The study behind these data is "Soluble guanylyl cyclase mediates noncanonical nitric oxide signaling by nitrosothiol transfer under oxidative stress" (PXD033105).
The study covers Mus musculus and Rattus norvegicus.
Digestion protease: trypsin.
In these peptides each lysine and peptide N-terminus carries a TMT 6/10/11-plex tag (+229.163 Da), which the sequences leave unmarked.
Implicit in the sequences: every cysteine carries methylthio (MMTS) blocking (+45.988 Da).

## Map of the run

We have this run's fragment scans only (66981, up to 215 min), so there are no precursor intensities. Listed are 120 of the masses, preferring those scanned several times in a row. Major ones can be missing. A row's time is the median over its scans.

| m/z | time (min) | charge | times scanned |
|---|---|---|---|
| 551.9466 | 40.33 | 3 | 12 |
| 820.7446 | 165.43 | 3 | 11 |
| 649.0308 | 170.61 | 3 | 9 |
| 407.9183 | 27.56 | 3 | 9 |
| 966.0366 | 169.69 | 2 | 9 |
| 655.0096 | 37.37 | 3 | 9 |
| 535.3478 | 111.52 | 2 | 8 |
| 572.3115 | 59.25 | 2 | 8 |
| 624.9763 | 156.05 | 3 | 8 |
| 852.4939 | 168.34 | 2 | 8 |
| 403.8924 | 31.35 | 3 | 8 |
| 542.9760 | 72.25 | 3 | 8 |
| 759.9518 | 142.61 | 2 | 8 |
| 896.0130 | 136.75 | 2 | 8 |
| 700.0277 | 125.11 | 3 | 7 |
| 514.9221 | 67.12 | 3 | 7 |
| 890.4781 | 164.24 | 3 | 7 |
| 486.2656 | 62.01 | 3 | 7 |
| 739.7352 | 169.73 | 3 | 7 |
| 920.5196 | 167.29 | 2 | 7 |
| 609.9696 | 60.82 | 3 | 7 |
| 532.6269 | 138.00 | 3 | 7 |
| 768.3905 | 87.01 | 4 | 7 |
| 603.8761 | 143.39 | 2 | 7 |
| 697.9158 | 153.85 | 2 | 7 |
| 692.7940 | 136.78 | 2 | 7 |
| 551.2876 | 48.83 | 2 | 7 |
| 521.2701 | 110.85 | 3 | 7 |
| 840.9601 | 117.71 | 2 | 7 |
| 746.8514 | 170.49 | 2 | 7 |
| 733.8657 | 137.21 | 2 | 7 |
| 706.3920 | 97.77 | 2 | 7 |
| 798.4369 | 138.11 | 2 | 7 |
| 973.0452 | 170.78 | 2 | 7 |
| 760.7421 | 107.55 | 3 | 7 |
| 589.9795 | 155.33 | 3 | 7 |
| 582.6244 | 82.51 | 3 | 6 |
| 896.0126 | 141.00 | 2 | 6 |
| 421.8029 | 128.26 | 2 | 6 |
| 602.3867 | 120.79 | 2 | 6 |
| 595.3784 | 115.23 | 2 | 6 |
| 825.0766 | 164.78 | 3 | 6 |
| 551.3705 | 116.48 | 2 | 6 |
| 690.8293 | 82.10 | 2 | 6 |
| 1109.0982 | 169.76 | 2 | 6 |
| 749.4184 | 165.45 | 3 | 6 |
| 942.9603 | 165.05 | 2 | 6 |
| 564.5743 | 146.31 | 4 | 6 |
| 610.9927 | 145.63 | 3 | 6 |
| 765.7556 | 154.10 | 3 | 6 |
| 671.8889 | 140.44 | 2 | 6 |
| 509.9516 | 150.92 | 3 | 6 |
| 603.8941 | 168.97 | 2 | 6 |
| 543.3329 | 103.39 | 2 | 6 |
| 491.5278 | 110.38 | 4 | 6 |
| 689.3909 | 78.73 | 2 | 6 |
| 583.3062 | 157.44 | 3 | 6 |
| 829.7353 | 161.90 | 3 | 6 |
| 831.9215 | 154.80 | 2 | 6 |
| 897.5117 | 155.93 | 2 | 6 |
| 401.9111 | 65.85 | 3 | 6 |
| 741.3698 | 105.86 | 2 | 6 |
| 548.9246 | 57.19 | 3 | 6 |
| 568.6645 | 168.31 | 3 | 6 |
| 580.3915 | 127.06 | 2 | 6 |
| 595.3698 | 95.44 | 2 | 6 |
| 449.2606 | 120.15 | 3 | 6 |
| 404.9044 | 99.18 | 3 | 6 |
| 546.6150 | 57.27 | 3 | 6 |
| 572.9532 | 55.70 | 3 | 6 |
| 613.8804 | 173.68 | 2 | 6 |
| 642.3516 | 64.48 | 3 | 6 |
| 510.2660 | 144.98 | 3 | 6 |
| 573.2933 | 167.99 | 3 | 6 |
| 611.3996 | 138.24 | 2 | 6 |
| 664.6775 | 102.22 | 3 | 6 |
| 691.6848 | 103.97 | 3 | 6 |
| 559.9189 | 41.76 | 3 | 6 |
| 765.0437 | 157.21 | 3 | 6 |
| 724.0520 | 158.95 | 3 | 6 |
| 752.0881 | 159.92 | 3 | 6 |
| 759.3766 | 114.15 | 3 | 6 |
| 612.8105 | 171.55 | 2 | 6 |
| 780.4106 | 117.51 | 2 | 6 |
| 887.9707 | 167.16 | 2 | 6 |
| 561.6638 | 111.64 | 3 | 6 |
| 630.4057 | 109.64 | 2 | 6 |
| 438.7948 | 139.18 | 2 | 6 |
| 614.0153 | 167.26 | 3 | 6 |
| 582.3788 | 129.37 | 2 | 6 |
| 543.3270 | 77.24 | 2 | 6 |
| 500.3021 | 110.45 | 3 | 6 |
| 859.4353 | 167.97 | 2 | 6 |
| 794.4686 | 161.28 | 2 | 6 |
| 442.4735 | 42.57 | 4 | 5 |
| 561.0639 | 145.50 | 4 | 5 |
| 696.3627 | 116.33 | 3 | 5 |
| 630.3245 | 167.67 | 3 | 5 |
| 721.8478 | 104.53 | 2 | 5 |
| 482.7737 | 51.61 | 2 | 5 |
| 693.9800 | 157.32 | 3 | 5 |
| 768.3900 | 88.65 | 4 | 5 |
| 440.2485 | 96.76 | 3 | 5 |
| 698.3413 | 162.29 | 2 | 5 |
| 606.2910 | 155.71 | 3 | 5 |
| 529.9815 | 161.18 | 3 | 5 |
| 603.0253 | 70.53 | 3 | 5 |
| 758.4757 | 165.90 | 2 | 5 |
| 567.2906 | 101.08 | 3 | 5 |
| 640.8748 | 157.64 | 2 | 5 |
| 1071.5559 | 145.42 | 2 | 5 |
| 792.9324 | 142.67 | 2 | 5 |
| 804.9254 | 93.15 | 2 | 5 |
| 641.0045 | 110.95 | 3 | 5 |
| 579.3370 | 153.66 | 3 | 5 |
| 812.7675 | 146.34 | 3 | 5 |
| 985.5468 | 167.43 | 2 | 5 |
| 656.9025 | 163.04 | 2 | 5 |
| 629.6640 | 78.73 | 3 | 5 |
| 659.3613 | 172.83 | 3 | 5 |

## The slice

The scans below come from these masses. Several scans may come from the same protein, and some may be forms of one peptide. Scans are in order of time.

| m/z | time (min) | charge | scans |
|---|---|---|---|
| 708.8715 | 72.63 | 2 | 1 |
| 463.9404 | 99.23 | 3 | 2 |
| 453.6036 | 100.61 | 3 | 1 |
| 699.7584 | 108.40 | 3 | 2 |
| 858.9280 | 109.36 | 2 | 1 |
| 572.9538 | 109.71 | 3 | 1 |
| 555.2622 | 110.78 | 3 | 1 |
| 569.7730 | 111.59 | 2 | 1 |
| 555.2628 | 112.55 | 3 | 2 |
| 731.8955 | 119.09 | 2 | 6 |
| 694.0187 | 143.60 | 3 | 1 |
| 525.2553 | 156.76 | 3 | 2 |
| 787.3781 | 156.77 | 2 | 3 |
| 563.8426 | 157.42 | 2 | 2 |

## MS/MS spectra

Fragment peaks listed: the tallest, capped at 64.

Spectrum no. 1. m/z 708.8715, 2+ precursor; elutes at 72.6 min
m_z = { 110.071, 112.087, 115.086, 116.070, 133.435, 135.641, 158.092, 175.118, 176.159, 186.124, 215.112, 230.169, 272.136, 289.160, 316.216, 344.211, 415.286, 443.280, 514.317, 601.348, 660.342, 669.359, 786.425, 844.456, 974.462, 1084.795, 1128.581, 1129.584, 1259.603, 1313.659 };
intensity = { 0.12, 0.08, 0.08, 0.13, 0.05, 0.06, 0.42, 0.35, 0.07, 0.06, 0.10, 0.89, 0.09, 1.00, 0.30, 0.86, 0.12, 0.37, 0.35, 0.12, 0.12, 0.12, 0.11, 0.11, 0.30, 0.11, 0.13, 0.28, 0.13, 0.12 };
Ranked matches:
1) NVASAGGGIGDGGR: 0.99
Interpreted peaks: y1 175.118, y3 289.160, y12 974.462, b1 344.211, b2 443.280, b3 514.317, b4 601.348, b7 786.425, b11 1128.581, y1-NH3 158.092, y2-NH3 215.112, y3-NH3 272.136, a1 316.216, a2 415.286, imm(R-NH3) 112.087, cleaved tag 230.169

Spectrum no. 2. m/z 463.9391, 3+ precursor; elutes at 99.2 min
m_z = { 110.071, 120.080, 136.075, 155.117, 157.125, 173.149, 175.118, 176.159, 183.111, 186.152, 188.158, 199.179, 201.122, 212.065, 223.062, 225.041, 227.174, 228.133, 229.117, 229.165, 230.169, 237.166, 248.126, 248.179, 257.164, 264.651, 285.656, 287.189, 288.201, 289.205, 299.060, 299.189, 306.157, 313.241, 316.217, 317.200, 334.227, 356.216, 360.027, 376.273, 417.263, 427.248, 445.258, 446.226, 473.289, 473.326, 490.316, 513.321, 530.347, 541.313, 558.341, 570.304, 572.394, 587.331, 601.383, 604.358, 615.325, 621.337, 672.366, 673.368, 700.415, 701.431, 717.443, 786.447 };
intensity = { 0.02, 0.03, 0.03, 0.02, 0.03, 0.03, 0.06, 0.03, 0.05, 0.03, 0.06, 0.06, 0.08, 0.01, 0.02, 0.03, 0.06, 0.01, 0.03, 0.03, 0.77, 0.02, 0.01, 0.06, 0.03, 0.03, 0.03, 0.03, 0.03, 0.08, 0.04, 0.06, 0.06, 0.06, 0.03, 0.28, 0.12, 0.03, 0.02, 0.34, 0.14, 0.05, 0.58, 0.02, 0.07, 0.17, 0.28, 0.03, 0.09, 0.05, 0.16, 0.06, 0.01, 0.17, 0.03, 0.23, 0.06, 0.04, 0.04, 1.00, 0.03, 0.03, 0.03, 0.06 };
Ranked matches:
1) SQLDINNK: 0.99
Interpreted peaks: y1 376.273, y2 490.316, y3 604.358, y4 717.443, b1 317.200, b2 445.258, b3 558.341, b4 673.368, b5 786.447, y2-NH3 473.289, y3-NH3 587.331, y4-NH3 700.415, b2-H2O 427.248, b3-NH3 541.313, a1 289.205, a2 417.263, a3 530.347, internal-LD-CO 201.122, internal-IN 228.133, internal-LD 229.117, cleaved tag 230.169

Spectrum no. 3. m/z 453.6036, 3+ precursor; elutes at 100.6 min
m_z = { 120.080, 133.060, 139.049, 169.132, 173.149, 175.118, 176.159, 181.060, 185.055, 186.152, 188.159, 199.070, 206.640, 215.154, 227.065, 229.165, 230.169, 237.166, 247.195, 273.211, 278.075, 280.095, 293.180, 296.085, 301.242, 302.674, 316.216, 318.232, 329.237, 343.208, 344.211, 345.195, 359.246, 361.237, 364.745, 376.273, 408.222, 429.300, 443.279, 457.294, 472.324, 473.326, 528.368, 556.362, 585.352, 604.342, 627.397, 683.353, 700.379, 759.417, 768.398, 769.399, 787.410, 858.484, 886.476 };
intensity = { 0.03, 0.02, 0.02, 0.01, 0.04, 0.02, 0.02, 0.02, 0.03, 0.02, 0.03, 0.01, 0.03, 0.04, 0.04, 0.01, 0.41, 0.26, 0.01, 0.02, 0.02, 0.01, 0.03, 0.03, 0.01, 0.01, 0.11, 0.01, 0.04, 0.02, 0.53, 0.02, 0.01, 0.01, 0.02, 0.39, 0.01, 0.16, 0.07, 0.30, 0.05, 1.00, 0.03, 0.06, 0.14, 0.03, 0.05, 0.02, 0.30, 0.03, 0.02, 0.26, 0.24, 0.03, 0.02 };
Ranked matches:
1) NIQDSVPK: 0.99
Interpreted peaks: y1 376.273, y2 473.326, y2^2+ 237.166, b1 344.211, b2 457.294, b3 585.352, b4 700.379, b5 787.410, b6 886.476, y1-NH3 359.246, b4-NH3 683.353, b5-H2O 769.399, a1 316.216, a2 429.300, a5 759.417, a6 858.484, cleaved tag 230.169

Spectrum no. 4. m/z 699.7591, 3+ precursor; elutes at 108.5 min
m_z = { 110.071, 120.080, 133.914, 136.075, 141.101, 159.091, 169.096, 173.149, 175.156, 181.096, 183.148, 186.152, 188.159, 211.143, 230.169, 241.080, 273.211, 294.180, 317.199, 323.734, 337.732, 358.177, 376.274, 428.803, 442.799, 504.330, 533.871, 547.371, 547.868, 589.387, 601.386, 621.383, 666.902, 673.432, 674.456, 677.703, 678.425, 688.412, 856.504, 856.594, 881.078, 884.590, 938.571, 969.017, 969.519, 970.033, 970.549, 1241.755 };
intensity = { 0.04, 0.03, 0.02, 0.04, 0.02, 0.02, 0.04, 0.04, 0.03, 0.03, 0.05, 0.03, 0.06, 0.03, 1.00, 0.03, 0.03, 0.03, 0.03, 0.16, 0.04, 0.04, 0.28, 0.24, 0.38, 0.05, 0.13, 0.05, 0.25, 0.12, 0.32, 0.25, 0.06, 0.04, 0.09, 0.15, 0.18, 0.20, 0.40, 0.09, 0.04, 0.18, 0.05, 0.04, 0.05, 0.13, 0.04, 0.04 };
Ranked matches:
1) SKPIPIM[Oxidation]PASPQK: 0.99
Interpreted peaks: y1 376.274, y2 504.330, y3 601.386, y4 688.412, y6 856.504, b1 317.199, b2 674.456, b2^2+ 337.732, b4 884.590, b4^2+ 442.799, b6^2+ 547.868, b7 1241.755, b7^2+ 621.383, a4 856.594, precursor-CH4SO^3+ 678.425, internal-PA-CO 141.101, internal-PA 169.096, internal-PI-CO 183.148, internal-PI 211.143, internal-PIM[Oxidation] 358.177, cleaved tag 230.169

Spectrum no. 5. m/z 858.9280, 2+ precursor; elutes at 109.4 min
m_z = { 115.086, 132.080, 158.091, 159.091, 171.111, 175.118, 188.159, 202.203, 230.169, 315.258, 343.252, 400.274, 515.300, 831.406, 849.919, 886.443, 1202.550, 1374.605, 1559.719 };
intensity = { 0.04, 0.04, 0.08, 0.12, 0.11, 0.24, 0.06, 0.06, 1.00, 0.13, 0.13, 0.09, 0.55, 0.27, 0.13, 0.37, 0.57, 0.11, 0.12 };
Ranked matches:
1) IGDGGQEPTTGNWR: 0.90
Interpreted peaks: y1 175.118, y7 831.406, y11 1202.550, y13 1374.605, b1 343.252, b2 400.274, b3 515.300, b7 886.443, y1-NH3 158.091, a1 315.258, precursor-H2O^2+ 849.919, imm(W) 159.091, cleaved tag 230.169

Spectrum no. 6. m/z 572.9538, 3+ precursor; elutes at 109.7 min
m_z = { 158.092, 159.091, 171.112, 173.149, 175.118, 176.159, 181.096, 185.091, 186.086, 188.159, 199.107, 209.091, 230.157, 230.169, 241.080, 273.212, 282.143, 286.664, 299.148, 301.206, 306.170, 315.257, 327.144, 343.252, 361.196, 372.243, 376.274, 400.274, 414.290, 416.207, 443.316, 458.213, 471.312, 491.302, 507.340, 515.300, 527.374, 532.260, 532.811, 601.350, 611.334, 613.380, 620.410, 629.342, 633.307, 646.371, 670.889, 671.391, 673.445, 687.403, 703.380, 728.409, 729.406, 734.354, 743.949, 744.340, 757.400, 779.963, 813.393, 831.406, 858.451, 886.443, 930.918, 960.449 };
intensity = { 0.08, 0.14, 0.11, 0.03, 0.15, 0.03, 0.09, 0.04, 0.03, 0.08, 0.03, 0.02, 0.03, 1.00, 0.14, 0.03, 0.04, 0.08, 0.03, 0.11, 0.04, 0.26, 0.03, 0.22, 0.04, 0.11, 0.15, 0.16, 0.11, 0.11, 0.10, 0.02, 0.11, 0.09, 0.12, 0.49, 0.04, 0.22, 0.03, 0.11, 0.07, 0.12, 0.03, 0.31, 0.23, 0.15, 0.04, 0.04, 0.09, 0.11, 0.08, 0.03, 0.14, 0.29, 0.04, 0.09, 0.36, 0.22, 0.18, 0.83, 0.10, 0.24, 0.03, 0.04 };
The same neutral mass as scan 5, in a different charge state and at about the same time. Recurring here: scan 5's b1, b2, b3, b7, y1 and y7.
Ranked matches:
1) IGDGGQEPTTGNWR: 0.99
Interpreted peaks: y1 175.118, y2 361.196, y4 532.260, y5 633.307, y6 734.354, y7 831.406, y7^2+ 416.207, y8 960.449, b1 343.252, b2 400.274, b3 515.300, b5 629.342, b6 757.400, b7 886.443, y1-NH3 158.092, y3-NH3 458.213, y7-H2O 813.393, b5-H2O 611.334, a1 315.257, a5 601.350, a6 729.406, a7 858.451, internal-PT-CO 171.112, internal-PT-H2O 181.096, internal-GQ 186.086, internal-PT 199.107, imm(W) 159.091, cleaved tag 230.169

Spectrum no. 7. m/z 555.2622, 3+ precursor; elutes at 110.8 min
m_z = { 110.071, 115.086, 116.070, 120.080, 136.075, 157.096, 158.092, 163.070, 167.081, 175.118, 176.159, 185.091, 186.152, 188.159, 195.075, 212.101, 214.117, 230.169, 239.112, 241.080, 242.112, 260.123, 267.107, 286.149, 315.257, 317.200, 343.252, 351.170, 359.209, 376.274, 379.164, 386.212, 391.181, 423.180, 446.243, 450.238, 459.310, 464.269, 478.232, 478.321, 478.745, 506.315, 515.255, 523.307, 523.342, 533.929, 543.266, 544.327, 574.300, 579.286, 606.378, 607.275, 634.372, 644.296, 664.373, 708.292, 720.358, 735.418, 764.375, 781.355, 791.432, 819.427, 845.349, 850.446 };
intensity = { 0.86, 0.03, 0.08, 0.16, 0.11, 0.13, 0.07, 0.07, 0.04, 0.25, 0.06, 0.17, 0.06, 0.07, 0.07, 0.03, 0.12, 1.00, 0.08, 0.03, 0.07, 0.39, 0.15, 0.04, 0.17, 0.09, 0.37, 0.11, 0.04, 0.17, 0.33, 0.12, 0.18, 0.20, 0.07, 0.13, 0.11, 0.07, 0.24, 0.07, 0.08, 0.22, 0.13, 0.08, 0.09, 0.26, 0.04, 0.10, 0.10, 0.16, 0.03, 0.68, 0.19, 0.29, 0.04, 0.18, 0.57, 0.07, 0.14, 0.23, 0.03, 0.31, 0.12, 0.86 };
Ranked matches:
1) CVELVHEEM[Oxidation]QR: 0.99
Interpreted peaks: y1 175.118, y5 708.292, y6 845.349, y6^2+ 423.180, b1 379.164, b2 478.232, b3 607.275, b4 720.358, b5 819.427, b6^2+ 478.745, b7^2+ 543.266, y1-NH3 158.092, y2-NH3 286.149, y3-CH4SO 386.212, y4-CH4SO 515.255, y5-CH4SO 644.296, y6-CH4SO 781.355, y6-CH4SO^2+ 391.181, a1 351.170, a2 450.238, a5 791.432, precursor-CH4SO^3+ 533.929, imm(H) 110.071, cleaved tag 230.169

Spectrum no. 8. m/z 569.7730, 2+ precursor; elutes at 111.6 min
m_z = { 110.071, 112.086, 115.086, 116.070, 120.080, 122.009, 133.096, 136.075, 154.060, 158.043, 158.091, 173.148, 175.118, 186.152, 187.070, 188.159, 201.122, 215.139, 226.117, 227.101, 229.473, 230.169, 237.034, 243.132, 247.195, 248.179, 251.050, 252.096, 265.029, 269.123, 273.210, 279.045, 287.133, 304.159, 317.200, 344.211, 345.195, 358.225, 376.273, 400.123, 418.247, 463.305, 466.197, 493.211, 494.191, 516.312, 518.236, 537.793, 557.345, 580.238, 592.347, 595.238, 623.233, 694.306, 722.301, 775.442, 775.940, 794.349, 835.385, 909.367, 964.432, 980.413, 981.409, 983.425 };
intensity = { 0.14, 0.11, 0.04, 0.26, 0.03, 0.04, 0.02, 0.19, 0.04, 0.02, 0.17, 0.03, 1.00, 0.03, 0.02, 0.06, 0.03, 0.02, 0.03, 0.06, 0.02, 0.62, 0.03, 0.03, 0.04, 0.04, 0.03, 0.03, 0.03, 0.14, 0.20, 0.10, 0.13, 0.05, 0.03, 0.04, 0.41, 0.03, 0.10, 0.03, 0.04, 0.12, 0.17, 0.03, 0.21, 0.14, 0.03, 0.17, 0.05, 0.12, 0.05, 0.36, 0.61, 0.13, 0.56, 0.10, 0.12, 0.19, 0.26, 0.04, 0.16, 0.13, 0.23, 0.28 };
Ranked matches:
1) DCEVIER: 0.99
Interpreted peaks: y1 175.118, y2 304.159, y4 516.312, y6 794.349, b1 345.195, b2 494.191, b3 623.233, b4 722.301, b5 835.385, b6 964.432, y1-NH3 158.091, y2-NH3 287.133, a1 317.200, a2 466.197, a3 595.238, a4 694.306, internal-IE-CO 215.139, internal-IE 243.132, internal-CE-CO 251.050, internal-CE 279.045, imm(R-NH3) 112.086, cleaved tag 230.169

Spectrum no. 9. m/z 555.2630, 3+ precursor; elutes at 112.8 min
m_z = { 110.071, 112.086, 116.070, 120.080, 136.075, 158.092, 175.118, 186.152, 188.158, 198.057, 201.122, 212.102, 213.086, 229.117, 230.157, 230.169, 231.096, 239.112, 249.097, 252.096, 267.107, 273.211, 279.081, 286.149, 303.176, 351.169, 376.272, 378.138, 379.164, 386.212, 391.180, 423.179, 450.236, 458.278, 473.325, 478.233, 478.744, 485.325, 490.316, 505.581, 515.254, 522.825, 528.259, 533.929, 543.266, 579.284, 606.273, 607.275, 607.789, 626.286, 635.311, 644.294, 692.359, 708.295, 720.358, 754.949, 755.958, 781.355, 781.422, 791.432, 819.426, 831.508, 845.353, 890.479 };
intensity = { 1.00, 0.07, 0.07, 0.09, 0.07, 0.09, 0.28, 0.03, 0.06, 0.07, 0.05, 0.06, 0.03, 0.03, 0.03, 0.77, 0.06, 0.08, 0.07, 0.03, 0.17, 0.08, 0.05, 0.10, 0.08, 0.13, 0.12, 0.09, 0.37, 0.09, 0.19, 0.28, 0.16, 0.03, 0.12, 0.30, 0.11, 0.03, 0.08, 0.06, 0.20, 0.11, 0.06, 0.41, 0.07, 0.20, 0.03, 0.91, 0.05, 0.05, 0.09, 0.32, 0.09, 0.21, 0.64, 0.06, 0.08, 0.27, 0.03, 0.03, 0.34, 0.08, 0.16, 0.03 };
The same precursor as scan 7, but 2 min later. The peaks in common include scan 7's b4, b5, b6^2+, b7^2+, y1, y5, y6 and y6^2+.
Ranked matches:
1) CVELVHEEM[Oxidation]QR: 0.99
Interpreted peaks: y1 175.118, y2 303.176, y5 708.295, y6 845.353, y6^2+ 423.179, b1 379.164, b2 478.233, b3 607.275, b4 720.358, b5 819.426, b6^2+ 478.744, b7^2+ 543.266, b8^2+ 607.789, y1-NH3 158.092, y2-NH3 286.149, y3-CH4SO 386.212, y4-CH4SO 515.254, y5-CH4SO 644.294, y6-CH4SO 781.355, y6-CH4SO^2+ 391.180, a1 351.169, a2 450.236, a3 579.284, a4 692.359, a5 791.432, precursor-CH4SO^3+ 533.929, internal-VE-CO 201.122, internal-VE 229.117, internal-HE-CO 239.112, internal-HE-H2O 249.097, internal-HE 267.107, imm(H) 110.071, imm(R-NH3) 112.086, cleaved tag 230.169

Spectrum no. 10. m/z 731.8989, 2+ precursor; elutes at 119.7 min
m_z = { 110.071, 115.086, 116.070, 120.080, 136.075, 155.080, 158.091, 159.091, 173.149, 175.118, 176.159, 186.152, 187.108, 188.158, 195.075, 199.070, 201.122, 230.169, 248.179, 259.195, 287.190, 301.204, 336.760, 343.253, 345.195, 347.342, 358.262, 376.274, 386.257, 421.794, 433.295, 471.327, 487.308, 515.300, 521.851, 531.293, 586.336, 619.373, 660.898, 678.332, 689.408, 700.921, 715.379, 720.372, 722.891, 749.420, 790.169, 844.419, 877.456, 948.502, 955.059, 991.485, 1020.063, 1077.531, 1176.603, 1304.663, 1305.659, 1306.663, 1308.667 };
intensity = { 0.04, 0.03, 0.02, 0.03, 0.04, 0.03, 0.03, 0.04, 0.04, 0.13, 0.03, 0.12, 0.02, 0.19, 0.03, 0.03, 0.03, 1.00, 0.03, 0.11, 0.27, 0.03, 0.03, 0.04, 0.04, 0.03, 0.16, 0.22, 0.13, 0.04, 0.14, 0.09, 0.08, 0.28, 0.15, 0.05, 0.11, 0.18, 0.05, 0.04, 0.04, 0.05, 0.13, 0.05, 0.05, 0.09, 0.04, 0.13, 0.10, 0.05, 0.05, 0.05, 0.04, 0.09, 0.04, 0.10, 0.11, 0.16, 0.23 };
Ranked matches:
1) GVEAEEWGK: 0.99
Interpreted peaks: y1 376.274, y2 433.295, y3 619.373, y5 877.456, y6 948.502, y7 1077.531, y8 1176.603, b1 287.190, b2 386.257, b3 515.300, b4 586.336, b5 715.379, b6 844.419, a1 259.195, a2 358.262, a3 487.308, precursor-H2O^2+ 722.891, imm(W) 159.091, cleaved tag 230.169

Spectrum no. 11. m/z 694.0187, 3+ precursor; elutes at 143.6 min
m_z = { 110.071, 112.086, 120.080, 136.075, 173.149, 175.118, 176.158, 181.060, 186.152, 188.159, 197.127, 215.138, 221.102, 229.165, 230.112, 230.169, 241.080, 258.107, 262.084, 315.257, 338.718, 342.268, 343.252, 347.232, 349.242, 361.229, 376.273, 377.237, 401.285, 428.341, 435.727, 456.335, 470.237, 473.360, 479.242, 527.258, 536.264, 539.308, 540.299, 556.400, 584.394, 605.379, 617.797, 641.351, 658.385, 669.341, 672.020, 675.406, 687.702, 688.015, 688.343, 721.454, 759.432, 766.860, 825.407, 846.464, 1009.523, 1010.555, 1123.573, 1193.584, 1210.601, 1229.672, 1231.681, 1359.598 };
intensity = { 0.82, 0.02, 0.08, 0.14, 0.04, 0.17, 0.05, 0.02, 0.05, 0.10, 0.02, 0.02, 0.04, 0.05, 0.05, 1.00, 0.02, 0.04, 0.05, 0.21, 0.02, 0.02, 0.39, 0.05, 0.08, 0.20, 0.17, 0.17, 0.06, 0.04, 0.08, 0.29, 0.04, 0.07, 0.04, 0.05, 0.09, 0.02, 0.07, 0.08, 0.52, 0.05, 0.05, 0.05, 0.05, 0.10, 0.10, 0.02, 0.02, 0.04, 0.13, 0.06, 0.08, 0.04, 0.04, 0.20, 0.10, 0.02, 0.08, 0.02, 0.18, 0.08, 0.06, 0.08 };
Ranked matches:
1) IIQHCSNYSTQELLR: 0.99
Interpreted peaks: y1 175.118, y3 401.285, y5 658.385, y6 759.432, y7 846.464, y8 1009.523, y9 1123.573, y10 1210.601, y11 1359.598, b1 343.252, b2 456.335, b3 584.394, b4 721.454, b4^2+ 361.229, b5^2+ 435.727, b6^2+ 479.242, b7^2+ 536.264, b8^2+ 617.797, y10-NH3 1193.584, b6-H2O^2+ 470.237, b7-H2O^2+ 527.258, b11-H2O^2+ 766.860, a1 315.257, a2 428.341, a3 556.400, precursor-H2O^3+ 688.015, precursor-NH3^3+ 688.343, internal-TQ 230.112, internal-QE 258.107, imm(H) 110.071, imm(R-NH3) 112.086, imm(Y) 136.075, cleaved tag 230.169

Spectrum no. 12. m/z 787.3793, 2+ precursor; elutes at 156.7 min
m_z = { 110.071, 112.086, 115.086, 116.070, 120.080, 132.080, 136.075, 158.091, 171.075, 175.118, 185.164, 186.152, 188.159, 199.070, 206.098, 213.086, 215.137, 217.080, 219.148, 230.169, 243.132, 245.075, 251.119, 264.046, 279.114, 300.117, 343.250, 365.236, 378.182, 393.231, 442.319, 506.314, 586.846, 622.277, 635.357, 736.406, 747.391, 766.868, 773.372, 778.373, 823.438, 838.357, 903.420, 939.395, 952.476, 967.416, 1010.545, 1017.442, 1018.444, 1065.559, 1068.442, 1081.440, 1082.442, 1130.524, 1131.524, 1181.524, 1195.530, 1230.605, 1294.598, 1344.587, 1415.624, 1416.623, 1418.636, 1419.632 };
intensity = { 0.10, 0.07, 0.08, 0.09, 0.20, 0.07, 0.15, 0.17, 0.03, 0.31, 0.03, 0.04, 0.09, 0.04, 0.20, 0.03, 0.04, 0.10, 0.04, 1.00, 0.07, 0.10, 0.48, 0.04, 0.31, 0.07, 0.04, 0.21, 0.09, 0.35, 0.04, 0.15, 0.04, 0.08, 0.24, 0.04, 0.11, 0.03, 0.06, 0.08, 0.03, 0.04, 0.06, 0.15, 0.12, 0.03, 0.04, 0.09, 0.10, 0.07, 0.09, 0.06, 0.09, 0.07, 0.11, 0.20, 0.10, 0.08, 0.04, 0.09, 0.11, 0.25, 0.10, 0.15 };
Ranked matches:
1) YIETSELCGGAR: 0.99
Interpreted peaks: y1 175.118, y6 622.277, y8 838.357, y9 939.395, y10 1068.442, y11 1181.524, b1 393.231, b2 506.314, b3 635.357, b4 736.406, b5 823.438, b6 952.476, b7 1065.559, y1-NH3 158.091, a1 365.236, precursor-H2O^2+ 778.373, internal-CGG 264.046, imm(R-NH3) 112.086, imm(Y) 136.075, cleaved tag 230.169

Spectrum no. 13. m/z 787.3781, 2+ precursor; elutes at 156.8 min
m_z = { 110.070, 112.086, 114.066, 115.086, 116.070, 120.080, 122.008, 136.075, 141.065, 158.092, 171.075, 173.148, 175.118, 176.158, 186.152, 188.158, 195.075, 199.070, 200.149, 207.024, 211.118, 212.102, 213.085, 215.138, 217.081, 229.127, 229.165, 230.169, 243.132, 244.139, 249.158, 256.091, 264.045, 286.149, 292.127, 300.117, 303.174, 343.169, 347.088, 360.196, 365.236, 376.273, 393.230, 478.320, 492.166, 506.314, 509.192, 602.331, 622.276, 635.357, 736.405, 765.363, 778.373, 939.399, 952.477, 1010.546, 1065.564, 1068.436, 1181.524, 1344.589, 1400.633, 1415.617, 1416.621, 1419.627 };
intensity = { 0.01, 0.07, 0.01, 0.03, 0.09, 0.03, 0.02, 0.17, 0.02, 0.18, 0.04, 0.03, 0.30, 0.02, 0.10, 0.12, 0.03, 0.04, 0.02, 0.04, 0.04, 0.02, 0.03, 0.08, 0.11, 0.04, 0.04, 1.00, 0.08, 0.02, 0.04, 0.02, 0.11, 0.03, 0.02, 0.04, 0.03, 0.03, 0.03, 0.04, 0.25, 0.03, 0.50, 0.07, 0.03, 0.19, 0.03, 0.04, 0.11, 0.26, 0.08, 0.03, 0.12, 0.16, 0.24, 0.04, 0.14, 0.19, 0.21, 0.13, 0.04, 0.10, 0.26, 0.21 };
Same precursor as scan 12 and at about the same time. Shared peaks include scan 12's b4, b6, b7, y1, y6, y9, y10 and y11.
Ranked matches:
1) YIETSELCGGAR: 0.99
Interpreted peaks: y1 175.118, y3 303.174, y4 360.196, y5 509.192, y6 622.276, y9 939.399, y10 1068.436, y11 1181.524, b1 393.230, b2 506.314, b3 635.357, b4 736.405, b6 952.477, b7 1065.564, y1-NH3 158.092, y2-NH3 229.127, y3-NH3 286.149, y4-NH3 343.169, y5-NH3 492.166, a1 365.236, a2 478.320, precursor-H2O^2+ 778.373, internal-SE-H2O 199.070, internal-CG 207.024, internal-IE-CO 215.138, internal-SE 217.081, internal-IE 243.132, internal-CGG 264.045, imm(R-NH3) 112.086, imm(Y) 136.075, cleaved tag 230.169

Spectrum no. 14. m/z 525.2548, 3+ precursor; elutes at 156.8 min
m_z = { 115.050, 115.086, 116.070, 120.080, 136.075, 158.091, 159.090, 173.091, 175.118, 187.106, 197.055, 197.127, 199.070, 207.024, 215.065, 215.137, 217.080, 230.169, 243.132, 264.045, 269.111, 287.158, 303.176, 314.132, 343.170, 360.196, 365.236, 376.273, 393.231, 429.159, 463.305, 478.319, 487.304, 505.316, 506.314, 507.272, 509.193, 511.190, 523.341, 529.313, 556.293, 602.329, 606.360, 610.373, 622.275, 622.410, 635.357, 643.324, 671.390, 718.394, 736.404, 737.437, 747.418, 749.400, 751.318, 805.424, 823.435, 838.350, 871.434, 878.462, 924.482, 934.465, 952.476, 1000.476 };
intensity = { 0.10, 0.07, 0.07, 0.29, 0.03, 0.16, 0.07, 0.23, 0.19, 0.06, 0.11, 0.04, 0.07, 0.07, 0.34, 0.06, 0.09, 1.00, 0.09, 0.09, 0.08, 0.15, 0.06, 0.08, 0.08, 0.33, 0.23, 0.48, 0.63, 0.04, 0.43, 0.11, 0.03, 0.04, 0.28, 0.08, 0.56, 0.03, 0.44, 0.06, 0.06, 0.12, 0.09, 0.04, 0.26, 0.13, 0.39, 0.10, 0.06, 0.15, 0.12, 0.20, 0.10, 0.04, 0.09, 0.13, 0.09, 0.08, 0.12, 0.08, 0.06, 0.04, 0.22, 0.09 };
The same neutral mass as scan 13, in a different charge state and at about the same time. Shared peaks include scan 13's b3, b4, b6, y1, y3, y4, y5 and y6.
Ranked matches:
1) YIETSELCGGAR: 0.99
Interpreted peaks: y1 175.118, y3 303.176, y4 360.196, y5 509.193, y6 622.275, y7 751.318, y8 838.350, b1 393.231, b2 506.314, b3 635.357, b4 736.404, b5 823.435, b6 952.476, y1-NH3 158.091, y4-NH3 343.170, b4-H2O 718.394, b5-H2O 805.424, b6-H2O 934.465, a1 365.236, a2 478.319, a6 924.482, internal-GG 115.050, internal-SE-H2O 199.070, internal-CG 207.024, internal-IE-CO 215.137, internal-SE 217.080, internal-IE 243.132, internal-CGG 264.045, imm(Y) 136.075, cleaved tag 230.169

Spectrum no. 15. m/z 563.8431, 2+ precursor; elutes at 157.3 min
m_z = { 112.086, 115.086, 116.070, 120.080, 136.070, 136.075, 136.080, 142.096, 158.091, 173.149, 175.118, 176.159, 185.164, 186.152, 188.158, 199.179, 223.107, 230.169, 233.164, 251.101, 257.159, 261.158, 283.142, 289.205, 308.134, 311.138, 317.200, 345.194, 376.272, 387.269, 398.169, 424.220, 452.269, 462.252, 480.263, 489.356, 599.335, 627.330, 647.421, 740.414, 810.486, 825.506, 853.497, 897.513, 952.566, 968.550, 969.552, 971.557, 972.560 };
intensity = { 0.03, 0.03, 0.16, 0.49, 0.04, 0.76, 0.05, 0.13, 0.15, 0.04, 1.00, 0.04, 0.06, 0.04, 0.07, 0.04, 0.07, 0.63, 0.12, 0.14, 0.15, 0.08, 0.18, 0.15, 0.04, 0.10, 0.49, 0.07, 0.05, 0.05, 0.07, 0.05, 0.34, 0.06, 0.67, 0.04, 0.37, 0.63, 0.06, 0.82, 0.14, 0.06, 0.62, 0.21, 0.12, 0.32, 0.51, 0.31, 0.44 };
Ranked matches:
1) SYFLIVR: 0.99
Interpreted peaks: y1 175.118, y3 387.269, y5 647.421, y6 810.486, b1 317.200, b2 480.263, b3 627.330, b4 740.414, b5 853.497, b6 952.566, y1-NH3 158.091, y2-NH3 257.159, b2-H2O 462.252, a1 289.205, a2 452.269, a3 599.335, a5 825.506, internal-FL-CO 233.164, internal-FL 261.158, internal-YF-CO 283.142, internal-YF 311.138, internal-YFL 424.220, imm(R-NH3) 112.086, imm(F) 120.080, imm(Y) 136.075, cleaved tag 230.169

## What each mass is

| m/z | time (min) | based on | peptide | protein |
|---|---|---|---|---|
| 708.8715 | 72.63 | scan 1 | NVASAGGGIGDGGR | Dnm1l |
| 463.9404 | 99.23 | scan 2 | SQLDINNK | Dnm1l |
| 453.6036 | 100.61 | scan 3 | NIQDSVPK | Dnm1l |
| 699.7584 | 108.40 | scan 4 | SKPIPIM[Oxidation]PASPQK | Dnm1l |
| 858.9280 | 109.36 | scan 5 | IGDGGQEPTTGNWR | Dnm1l |
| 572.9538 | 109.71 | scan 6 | IGDGGQEPTTGNWR | Dnm1l |
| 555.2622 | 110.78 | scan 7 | CVELVHEEM[Oxidation]QR | Dnm1l |
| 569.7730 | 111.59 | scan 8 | DCEVIER | Dnm1l |
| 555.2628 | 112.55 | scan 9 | CVELVHEEM[Oxidation]QR | Dnm1l |
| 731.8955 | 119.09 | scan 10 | GVEAEEWGK | Dnm1l |
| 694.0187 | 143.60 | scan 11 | IIQHCSNYSTQELLR | Dnm1l |
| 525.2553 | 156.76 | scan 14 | YIETSELCGGAR | Dnm1l |
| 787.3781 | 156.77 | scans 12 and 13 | YIETSELCGGAR | Dnm1l |
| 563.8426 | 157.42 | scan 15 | SYFLIVR | Dnm1l |

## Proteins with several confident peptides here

- Scans 1, 2, 3, 4, 5, 6, 7, 8, 9, 10, 11, 12, 13, 14 and 15: 11 peptides of Dynamin-1-like protein (Dnm1l, O35303, Rattus norvegicus). These scans cover residues 97-105, 261-268, 367-378, 444-469, 582-609, 626-638, 662-668, 672-678 and 680-687 of its 755 residues.